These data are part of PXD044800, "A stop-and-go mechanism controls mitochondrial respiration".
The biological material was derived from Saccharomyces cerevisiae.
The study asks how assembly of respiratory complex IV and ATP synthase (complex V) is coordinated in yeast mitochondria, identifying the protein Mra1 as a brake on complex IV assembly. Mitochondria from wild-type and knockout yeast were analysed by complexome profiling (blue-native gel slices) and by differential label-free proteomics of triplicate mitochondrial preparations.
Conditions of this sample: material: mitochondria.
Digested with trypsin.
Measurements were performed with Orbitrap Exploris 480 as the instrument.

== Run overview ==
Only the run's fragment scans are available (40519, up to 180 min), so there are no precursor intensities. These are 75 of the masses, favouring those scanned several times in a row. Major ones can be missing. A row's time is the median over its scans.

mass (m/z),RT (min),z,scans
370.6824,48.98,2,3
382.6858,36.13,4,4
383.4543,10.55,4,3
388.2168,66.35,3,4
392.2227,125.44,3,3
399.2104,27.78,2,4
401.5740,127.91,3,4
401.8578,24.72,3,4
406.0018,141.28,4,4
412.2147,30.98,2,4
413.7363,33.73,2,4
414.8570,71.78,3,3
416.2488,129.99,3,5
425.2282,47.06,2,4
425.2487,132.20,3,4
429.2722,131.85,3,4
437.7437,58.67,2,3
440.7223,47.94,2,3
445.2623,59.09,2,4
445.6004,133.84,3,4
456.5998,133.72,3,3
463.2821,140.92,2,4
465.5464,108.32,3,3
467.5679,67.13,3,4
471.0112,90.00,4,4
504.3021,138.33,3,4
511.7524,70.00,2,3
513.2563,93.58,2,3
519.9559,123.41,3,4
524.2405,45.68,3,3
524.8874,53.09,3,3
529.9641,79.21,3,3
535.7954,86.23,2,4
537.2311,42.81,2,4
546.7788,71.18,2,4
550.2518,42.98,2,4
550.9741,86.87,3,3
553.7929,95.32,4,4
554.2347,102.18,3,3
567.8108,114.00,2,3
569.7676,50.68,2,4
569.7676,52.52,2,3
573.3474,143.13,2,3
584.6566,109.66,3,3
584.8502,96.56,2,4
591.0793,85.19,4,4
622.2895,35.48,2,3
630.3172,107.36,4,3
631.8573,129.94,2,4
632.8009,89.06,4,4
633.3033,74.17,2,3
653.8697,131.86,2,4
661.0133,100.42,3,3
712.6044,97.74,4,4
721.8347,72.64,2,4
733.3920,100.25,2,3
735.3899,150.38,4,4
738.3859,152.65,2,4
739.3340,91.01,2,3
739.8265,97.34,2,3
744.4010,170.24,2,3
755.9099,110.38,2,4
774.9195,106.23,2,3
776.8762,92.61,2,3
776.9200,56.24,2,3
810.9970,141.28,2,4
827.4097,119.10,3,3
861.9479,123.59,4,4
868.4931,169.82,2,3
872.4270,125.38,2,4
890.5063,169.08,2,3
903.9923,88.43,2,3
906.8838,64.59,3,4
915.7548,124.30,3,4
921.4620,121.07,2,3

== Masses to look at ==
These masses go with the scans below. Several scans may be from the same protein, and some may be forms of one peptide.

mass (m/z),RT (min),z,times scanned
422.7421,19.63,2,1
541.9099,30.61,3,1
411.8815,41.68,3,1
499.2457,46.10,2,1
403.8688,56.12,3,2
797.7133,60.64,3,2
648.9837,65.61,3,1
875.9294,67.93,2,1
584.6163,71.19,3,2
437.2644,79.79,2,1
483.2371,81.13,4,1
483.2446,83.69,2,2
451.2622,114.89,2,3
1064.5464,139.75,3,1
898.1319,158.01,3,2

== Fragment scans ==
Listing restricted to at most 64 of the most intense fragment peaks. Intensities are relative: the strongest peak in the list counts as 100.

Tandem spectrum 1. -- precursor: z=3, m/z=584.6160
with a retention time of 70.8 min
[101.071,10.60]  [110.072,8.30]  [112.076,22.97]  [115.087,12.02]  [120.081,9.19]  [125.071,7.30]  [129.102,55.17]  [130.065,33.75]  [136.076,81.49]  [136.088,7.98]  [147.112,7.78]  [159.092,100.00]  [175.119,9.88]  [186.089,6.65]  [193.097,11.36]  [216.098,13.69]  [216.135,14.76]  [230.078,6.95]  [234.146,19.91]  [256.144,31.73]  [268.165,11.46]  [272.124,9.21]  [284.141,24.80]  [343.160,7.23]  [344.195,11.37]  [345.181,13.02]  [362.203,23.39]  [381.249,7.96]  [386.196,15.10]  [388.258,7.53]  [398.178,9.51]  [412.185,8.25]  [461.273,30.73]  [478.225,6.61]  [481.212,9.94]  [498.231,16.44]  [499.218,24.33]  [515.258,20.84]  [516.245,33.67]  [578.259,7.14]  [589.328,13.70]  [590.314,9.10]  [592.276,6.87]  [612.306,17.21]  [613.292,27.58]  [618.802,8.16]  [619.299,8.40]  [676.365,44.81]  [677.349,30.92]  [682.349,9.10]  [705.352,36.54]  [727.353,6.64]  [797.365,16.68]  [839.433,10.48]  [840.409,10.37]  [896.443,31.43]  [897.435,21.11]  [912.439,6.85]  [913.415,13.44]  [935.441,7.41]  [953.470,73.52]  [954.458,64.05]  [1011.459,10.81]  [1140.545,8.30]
Assignment: SKN[Deamidated]ANPWGGYSQVQSK, 45%; or SKNAN[Deamidated]PWGGYSQVQSK, 30%; or SKNANPWGGYSQ[Deamidated]VQSK, 15%
Explained peaks under the best match: Imm-Q 101.071, y1-H2O 129.102, Imm-Y 136.076, y1 147.112, Imm-W 159.092, internal AN 186.089, internal SQ 216.098, b2 216.135, y2 234.146, internal PW-CO 256.144, internal PW 284.141, y3-H2O 344.195, y3-NH3 345.181, y3 362.203, y4 461.273, b5-H2O 498.231, b5-NH3 499.218, b5 516.245, y5 589.328, b6 613.292, y11 2+ 618.802, y11 2+ iso1 619.299, y6 676.365, y7 839.433, y8 896.443, b9 913.415, y9-H2O 935.441, y9 953.470

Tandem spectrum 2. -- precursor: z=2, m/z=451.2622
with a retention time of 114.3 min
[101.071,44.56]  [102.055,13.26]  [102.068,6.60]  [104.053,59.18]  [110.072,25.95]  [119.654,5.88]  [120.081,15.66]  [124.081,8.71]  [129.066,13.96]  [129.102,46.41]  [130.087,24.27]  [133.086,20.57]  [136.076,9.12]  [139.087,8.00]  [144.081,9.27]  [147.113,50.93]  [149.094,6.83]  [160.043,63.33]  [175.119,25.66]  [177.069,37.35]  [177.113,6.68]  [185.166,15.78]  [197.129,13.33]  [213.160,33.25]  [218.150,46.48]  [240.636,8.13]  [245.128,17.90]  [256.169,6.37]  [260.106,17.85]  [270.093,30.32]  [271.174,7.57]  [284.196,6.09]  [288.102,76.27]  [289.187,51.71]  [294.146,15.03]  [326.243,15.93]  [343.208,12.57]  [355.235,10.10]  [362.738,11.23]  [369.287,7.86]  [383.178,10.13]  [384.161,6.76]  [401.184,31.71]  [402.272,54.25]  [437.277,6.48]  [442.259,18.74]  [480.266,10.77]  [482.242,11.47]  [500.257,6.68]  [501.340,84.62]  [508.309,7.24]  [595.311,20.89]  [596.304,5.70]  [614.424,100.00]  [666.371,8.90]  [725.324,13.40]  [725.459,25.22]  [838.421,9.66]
Assignment: [Formyl]-MQLVLAAK, 90%
Explained peaks: Imm-Q 101.071, Imm-M 104.053, y1-H2O 129.102, y1-NH3 130.087, y1 147.113, b1 160.043, internal LV-CO 185.166, internal LV 213.160, y2 218.150, a2 260.106, b2-H2O 270.093, internal VLA 284.196, b2 288.102, y3 289.187, internal LVL 326.243, internal VLAA 355.235, b3-H2O 383.178, b3-NH3 384.161, b3 401.184, y4 402.272, prec-H2O 2+ 442.259, b4-H2O 482.242, b4 500.257, y5 501.340, y6 614.424, b6-H2O 666.371, y7-NH3 725.459

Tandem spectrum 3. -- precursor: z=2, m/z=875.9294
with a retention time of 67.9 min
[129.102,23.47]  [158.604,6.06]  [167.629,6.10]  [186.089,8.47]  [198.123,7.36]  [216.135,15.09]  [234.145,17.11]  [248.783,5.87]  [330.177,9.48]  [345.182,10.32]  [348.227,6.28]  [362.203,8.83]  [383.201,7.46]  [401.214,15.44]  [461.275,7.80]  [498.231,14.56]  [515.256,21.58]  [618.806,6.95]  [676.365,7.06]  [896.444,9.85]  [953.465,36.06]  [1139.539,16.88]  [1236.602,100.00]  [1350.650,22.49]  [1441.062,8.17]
Assignment: SKNANPWGGYSQVQSK, 99%
Explained peaks: y1-H2O 129.102, internal NA 186.089, b2-H2O 198.123, b2 216.135, y2 234.145, b3 330.177, y3-NH3 345.182, y3 362.203, b4-H2O 383.201, b4 401.214, y4 461.275, b5-NH3 498.231, b5 515.256, y11 2+ 618.806, y6 676.365, y8 896.444, y9 953.465, y10 1139.539, y11 1236.602, y12 1350.650

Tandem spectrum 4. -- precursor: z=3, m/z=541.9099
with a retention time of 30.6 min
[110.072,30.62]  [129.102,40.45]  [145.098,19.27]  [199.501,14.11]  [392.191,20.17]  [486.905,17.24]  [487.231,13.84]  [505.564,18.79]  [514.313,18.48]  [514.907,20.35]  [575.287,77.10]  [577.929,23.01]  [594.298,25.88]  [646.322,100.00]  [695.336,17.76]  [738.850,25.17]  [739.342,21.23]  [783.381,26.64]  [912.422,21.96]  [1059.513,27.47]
Assignment: M[Oxidation]SSDKFEHASQNAR, 99%
Explained peaks: Imm-H 110.072, y7 2+ 392.191, y5 575.287, y10 2+ 594.298, y6 646.322, y12 2+ 695.336, y13 2+ 738.850, y7 783.381, y8 912.422, y9 1059.513

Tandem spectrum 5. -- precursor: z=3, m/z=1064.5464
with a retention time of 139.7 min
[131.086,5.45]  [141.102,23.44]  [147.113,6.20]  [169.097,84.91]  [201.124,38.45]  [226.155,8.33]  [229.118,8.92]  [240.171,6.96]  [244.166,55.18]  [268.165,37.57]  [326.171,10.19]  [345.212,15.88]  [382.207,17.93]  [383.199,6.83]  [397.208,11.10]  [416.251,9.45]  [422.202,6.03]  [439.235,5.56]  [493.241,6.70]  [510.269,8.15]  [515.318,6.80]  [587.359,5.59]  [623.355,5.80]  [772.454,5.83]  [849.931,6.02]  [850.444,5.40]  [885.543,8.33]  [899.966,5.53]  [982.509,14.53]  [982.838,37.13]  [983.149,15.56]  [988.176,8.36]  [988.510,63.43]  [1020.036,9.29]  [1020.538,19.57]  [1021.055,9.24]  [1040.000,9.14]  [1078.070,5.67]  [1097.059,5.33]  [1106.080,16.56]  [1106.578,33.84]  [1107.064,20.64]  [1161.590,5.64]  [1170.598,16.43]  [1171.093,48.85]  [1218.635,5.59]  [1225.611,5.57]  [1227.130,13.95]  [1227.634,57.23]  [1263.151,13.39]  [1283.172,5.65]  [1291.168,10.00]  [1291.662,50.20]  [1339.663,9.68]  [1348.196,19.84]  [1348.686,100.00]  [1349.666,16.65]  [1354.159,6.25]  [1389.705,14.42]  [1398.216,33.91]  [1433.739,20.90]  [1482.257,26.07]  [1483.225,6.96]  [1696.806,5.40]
Assignment: DIPAVNGAIEGDQ[Deamidated]IVYRDYTDISVAVATPK, 75%
Explained peaks: internal PA-CO 141.102, y1 147.113, internal PA 169.097, a2 201.124, y2-H2O 226.155, b2 229.118, y2 244.166, internal PAV 268.165, b3 326.171, y3 345.212, internal PAVN 382.207, b4 397.208, y4 416.251, internal PAVNGA 510.269, y5 515.318, y8 772.454, y15 2+ 849.931, y9 885.543, y28 3+ 988.510, y18 2+ 1020.538, y19 2+ 1078.070, y20 2+ 1106.578, y21 2+ 1171.093, y22-H2O 2+ 1218.635, y22 2+ 1227.634, y23 2+ 1263.151, y24 2+ 1291.662, y25-H2O 2+ 1339.663, y25 2+ 1348.686, y26-NH3 2+ 1389.705, y26 2+ 1398.216, y27 2+ 1433.739, y28 2+ 1482.257

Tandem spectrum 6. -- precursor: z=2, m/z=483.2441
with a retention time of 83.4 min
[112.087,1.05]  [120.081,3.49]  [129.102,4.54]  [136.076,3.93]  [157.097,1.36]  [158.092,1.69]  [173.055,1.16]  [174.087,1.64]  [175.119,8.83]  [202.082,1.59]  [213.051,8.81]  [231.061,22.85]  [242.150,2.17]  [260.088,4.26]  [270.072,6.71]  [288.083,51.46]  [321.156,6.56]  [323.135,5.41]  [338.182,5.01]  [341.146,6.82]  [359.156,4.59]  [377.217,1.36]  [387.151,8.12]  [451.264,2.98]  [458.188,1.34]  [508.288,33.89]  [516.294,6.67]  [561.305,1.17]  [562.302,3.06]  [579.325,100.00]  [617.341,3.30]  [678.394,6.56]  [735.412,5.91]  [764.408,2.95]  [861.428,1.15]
Assignment: NSFTPFPR, 75%
Explained peaks: Imm-R-NH3 112.087, Imm-F 120.081, y1-NH3 158.092, a2 174.087, y1 175.119, b2 202.082, a3 321.156, y4 516.294, y5 617.341, y6 764.408

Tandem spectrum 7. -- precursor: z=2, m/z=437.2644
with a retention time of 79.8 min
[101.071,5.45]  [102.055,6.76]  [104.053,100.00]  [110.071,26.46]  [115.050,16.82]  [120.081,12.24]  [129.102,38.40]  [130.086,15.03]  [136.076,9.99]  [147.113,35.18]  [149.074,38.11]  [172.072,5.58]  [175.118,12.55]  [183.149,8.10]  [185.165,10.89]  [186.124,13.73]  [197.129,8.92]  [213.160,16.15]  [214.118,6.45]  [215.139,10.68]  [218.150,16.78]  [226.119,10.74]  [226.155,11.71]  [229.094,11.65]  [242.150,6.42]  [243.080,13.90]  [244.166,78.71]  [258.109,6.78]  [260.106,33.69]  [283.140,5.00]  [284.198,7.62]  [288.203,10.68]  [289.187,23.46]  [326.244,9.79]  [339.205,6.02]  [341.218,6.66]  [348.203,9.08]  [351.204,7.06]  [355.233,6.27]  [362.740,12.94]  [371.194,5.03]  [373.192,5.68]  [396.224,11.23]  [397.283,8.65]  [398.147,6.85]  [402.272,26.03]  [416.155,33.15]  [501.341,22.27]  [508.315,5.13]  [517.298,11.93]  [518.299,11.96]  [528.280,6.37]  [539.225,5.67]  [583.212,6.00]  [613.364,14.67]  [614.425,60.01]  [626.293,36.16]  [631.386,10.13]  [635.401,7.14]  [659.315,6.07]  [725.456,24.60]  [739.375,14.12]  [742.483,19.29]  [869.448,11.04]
Compared with scan 2, the neutral mass is about 28.00 Da lighter. Recurring here: scan 2's y1, y2, y3, y4, y5 and y6. Moved by the same mass: scan 2's b2 to 260.106, b3 to 373.192.
Assignment: MQLVLAAK, 99%
Explained peaks: Imm-Q 101.071, Imm-M 104.053, y1-H2O 129.102, y1-NH3 130.086, y1 147.113, y2 218.150, b2-NH3 243.080, b2 260.106, internal VLA 284.198, y3 289.187, internal LVL 326.244, internal QLV 341.218, internal VLAA 355.233, b3 373.192, internal LVLA 397.283, y4 402.272, y5 501.341, y6 614.425, y7-NH3 725.456, y7 742.483

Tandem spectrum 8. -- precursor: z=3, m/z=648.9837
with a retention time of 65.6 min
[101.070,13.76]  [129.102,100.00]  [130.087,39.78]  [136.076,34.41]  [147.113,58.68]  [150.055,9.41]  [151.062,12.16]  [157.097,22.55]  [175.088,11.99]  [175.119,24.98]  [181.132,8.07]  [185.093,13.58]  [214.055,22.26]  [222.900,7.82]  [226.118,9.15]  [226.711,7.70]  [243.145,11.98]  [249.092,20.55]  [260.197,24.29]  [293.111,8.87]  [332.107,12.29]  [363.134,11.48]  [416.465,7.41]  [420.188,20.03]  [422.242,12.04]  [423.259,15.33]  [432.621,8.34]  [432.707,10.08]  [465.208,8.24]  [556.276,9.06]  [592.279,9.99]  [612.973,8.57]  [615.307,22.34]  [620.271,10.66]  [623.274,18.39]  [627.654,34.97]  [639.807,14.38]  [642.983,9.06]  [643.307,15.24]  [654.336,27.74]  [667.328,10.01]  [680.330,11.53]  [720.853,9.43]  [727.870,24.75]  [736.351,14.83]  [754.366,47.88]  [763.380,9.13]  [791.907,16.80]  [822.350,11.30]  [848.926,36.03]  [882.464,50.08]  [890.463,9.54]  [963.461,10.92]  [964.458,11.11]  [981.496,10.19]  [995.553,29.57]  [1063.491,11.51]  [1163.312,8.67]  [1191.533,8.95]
Assignment: TM[Oxidation]NKEW[Oxidation]QLKSDEYLK, 90%
Explained peaks: Imm-Q 101.070, y1-H2O 129.102, y1-NH3 130.087, Imm-Y 136.076, y1 147.113, b2-CH4SO 185.093, internal NK 243.145, b2 249.092, y2 260.197, internal EY 293.111, internal SDE 332.107, b3 363.134, y3 423.259, b5-CH4SO 556.276, a5 592.279, y14 3+ 615.307, b5 620.271, prec-CH4SO 3+ 627.654, b10 2+ 639.807, prec-H2O 3+ 642.983, prec-NH3 3+ 643.307, y10-H2O 2+ 654.336, y5 667.328, y11 2+ 727.870, y6-H2O 736.351, y6 754.366, y12 2+ 791.907, b6 822.350, y13 2+ 848.926, y7 882.464, y8 995.553, b8 1063.491

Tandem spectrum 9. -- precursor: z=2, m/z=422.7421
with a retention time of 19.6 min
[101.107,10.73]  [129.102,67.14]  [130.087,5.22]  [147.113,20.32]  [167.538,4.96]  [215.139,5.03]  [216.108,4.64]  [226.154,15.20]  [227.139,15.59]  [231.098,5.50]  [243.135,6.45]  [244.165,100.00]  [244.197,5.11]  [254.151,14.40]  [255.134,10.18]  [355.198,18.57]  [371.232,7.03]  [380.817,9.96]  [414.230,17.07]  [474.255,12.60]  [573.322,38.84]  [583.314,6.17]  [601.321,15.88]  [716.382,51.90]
Assignment: KE[Methyl]VTEPK, 90%
Explained peaks: a1 101.107, y1-H2O 129.102, y1-NH3 130.087, y1 147.113, internal E[Methyl]V-CO 215.139, y2-H2O 226.154, y2-NH3 227.139, internal TE 231.098, internal E[Methyl]V 243.135, y2 244.165, b2-H2O 254.151, b2-NH3 255.134, y3-H2O 355.198, b3 371.232, prec-NH3 2+ 414.230, y4 474.255, y5 573.322, b5-H2O 583.314, b5 601.321, y6 716.382

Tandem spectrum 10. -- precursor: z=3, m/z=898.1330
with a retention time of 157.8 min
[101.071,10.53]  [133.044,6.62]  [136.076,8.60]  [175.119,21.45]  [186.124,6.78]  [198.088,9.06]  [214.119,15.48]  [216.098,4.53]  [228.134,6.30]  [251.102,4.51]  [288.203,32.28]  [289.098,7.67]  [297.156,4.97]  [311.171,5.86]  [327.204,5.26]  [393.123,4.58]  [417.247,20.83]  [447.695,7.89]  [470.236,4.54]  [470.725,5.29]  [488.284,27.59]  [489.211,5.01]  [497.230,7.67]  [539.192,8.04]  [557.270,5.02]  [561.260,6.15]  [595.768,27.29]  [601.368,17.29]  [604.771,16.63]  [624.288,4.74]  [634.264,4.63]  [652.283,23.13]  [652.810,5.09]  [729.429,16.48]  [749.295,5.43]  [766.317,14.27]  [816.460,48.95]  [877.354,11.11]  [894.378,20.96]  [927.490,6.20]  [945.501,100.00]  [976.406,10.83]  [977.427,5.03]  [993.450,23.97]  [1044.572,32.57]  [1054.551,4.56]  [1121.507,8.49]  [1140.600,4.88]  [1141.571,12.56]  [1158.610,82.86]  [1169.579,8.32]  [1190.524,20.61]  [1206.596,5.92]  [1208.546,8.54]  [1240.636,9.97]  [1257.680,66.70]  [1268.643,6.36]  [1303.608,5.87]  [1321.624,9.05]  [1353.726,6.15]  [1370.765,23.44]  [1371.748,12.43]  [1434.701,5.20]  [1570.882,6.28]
Assignment: unassigned

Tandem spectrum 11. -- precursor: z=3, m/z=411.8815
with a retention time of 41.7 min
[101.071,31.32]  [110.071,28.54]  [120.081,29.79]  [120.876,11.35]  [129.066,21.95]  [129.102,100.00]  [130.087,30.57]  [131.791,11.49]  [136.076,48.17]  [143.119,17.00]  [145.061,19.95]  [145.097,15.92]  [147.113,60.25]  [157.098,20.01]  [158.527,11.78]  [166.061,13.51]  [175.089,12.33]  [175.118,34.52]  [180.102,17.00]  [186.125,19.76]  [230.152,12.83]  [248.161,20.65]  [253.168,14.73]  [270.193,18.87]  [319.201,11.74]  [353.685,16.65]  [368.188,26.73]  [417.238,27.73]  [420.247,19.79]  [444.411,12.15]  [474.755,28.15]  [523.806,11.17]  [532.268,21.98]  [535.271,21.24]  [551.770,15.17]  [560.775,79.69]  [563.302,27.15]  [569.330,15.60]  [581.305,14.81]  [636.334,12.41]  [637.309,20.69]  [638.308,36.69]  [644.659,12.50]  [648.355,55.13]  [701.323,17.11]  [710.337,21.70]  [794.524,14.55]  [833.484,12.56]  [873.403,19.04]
Assignment: LGDDGKIDTATK, 99%
Explained peaks: y1-H2O 129.102, y1-NH3 130.087, a2 143.119, y1 147.113, y2-H2O 230.152, y2 248.161, y3 319.201, y8 2+ 417.238, y4 420.247, y9 2+ 474.755, y10 2+ 532.268, y5 535.271, y11-H2O 2+ 551.770, y11 2+ 560.775, y6 648.355, y8 833.484

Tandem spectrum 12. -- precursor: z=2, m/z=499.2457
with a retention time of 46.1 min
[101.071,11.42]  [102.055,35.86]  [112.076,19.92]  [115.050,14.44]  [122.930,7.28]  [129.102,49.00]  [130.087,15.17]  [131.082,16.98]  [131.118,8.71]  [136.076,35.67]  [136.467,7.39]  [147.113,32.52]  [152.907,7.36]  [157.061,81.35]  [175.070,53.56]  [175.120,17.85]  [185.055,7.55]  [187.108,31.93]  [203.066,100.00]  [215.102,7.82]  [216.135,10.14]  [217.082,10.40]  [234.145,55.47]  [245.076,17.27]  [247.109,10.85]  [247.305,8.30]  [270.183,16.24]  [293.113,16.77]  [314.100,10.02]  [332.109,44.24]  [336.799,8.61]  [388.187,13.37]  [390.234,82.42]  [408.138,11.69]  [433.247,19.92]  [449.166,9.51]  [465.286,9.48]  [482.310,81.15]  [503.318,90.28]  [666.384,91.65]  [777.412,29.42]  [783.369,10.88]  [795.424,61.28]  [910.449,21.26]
Assignment: SDEYLK[Formyl]SK, 90%
Explained peaks: Imm-E 102.055, y1-H2O 129.102, y1-NH3 130.087, Imm-Y 136.076, y1 147.113, a2 175.070, b2-H2O 185.055, b2 203.066, y2-H2O 216.135, internal DE-CO 217.082, y2 234.145, internal DE 245.076, internal LK[Formyl] 270.183, internal EY 293.113, b3-H2O 314.100, b3 332.109, y3 390.234, internal DEY 408.138, internal YLK[Formyl] 433.247, y4 503.318, y5 666.384, y6-H2O 777.412, y6 795.424, y7 910.449

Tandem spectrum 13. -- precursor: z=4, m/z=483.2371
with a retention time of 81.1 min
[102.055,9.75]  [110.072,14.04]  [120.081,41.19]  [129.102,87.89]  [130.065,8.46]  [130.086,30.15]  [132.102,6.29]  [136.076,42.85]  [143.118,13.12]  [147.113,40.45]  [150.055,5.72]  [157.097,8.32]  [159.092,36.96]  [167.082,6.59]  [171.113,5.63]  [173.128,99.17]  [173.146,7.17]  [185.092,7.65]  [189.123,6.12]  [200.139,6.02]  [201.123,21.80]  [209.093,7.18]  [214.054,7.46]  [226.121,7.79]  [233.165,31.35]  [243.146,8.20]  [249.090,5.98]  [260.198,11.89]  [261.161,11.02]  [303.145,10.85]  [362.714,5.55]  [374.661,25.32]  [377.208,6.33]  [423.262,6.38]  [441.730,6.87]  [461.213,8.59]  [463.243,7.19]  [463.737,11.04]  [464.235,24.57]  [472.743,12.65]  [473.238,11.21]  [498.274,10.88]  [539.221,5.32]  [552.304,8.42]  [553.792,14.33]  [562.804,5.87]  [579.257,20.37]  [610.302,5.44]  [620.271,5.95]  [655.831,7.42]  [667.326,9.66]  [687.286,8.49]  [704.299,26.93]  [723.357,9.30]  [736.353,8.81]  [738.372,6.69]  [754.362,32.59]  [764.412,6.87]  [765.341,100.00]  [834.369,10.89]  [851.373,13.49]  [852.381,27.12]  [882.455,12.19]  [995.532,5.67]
Relative to scan 8, this peptide measures about 15.01 Da lighter. The peaks in common include scan 8's b5, y1, y2, y3, y5, y6, y7 and y8. Shifted by that mass, divided by the ion's charge: scan 8's y14 3+ to 610.302.
Assignment: TM[Oxidation]NKEWQ[Deamidated]LKSDEYLK, 95%
Explained peaks: Imm-E 102.055, y1-H2O 129.102, y1-NH3 130.086, Imm-Y 136.076, y1 147.113, Imm-W 159.092, b2-CH4SO 185.092, b2 249.090, y2 260.198, y3 423.262, y7 2+ 441.730, y8 2+ 498.274, y4 552.304, y9-H2O 2+ 553.792, y9 2+ 562.804, y14 3+ 610.302, b5 620.271, y10 2+ 655.831, y5 667.326, y6-H2O 736.353, y6 754.362, y7 882.455, y8 995.532

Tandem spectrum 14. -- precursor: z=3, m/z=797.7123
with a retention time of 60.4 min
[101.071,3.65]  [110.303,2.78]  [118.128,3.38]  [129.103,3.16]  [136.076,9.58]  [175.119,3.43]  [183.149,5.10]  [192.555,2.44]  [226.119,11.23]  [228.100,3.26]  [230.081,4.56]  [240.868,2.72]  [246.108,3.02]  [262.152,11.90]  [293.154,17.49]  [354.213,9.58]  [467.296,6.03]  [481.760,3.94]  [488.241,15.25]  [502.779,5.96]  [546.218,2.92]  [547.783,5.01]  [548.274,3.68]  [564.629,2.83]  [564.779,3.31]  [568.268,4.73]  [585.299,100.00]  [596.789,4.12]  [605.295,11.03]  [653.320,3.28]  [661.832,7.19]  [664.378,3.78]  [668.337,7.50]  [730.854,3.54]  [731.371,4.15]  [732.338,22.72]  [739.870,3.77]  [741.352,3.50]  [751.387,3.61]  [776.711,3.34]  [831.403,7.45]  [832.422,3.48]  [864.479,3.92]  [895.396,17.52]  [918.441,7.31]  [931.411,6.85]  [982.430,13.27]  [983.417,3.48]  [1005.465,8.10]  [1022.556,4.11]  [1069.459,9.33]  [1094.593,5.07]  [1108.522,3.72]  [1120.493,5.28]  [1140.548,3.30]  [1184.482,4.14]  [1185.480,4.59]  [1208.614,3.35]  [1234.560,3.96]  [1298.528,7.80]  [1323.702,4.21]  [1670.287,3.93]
Assignment: IPQKPGGVSGTANDSSYM[Oxidation]PPESR, 99%
Explained peaks: Imm-Q 101.071, Imm-Y 136.076, y1 175.119, a2 183.149, internal PQ 226.119, internal SGT 246.108, y2 262.152, y5 2+ 293.154, internal PQK 354.213, b4 467.296, y4 488.241, b11-H2O 2+ 502.779, y5-NH3 568.268, y5 585.299, b14-NH3 2+ 653.320, b14 2+ 661.832, y6-CH4SO 668.337, y6 732.338, b16-H2O 2+ 739.870, y7-CH4SO 831.403, b9 864.479, y7 895.396, y8 982.430, y9-CH4SO 1005.465, b11 1022.556, y9 1069.459, y10-CH4SO 1120.493, y10 1184.482, y10 iso1 1185.480, y11 1298.528

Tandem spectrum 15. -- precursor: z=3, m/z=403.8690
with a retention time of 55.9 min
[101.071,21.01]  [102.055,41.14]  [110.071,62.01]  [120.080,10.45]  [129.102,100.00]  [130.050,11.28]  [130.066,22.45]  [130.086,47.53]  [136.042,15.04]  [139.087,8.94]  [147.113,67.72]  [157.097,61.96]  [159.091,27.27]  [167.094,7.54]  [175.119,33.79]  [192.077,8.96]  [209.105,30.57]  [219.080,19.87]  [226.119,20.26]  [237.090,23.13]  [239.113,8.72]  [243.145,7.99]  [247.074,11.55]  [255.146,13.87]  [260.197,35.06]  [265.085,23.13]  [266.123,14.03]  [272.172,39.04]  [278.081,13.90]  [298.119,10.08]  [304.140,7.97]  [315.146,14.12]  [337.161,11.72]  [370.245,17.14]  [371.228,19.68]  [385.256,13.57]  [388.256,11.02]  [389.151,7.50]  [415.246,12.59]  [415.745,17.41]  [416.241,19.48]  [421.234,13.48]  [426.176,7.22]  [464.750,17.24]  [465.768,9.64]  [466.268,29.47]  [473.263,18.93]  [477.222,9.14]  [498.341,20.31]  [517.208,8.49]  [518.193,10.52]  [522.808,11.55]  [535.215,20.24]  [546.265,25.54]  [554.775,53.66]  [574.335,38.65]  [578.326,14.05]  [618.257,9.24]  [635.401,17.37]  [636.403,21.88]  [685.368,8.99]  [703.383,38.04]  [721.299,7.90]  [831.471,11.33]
Assignment: TM[Dioxidation]NKEWQLK, 90%
Explained peaks: Imm-Q 101.071, Imm-E 102.055, y1-H2O 129.102, y1-NH3 130.086, y1 147.113, Imm-W 159.091, a2 237.090, b2-H2O 247.074, y2 260.197, b2 265.085, y3-H2O 370.245, y3-NH3 371.228, y3 388.256, y6 2+ 416.241, y7-NH3 2+ 464.750, y7 2+ 473.263, internal M[Dioxidation]NKE 535.215, y8-NH3 2+ 546.265, y8 2+ 554.775, y4 574.335, b5-H2O 618.257, y5-H2O 685.368, y5 703.383, y6 831.471

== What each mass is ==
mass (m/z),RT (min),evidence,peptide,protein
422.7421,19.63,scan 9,KE[Methyl]VTEPK,KGD2
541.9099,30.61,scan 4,M[Oxidation]SSDKFEHASQNAR,RSM24
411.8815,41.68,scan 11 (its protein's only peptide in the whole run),LGDDGKIDTATK,HSP78 (rests on one peptide)
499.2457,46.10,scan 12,SDEYLK[Formyl]SK,COX5A (or a close relative)
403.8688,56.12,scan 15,TM[Dioxidation]NKEWQLK,COX5A
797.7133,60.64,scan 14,IPQKPGGVSGTANDSSYM[Oxidation]PPESR,SHH4
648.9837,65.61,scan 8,TM[Oxidation]NKEW[Oxidation]QLKSDEYLK,COX5A
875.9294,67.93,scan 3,SKNANPWGGYSQVQSK,COX5A (or a close relative)
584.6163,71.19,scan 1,SKN[Deamidated]ANPWGGYSQVQSK (site uncertain),COX5A (or a close relative)
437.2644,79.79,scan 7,MQLVLAAK,OLI1
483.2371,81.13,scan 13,TM[Oxidation]NKEWQ[Deamidated]LKSDEYLK,COX5A
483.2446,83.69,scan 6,NSFTPFPR (uncertain),"KGD2, if the peptide is right"
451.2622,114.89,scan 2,[Formyl]-MQLVLAAK,OLI1
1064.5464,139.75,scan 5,DIPAVNGAIEGDQ[Deamidated]IVYRDYTDISVAVATPK (uncertain),"KGD2, if the peptide is right"
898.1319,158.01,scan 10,unassigned,-

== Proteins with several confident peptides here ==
- Scans 1, 3, 8, 12, 13 and 15: 4 peptides of Cytochrome c oxidase subunit 5A, mitochondrial (COX5A, P00424). These scans cover residues 123-153 of its 153 residues. 2 of the peptides could also come from a close relative.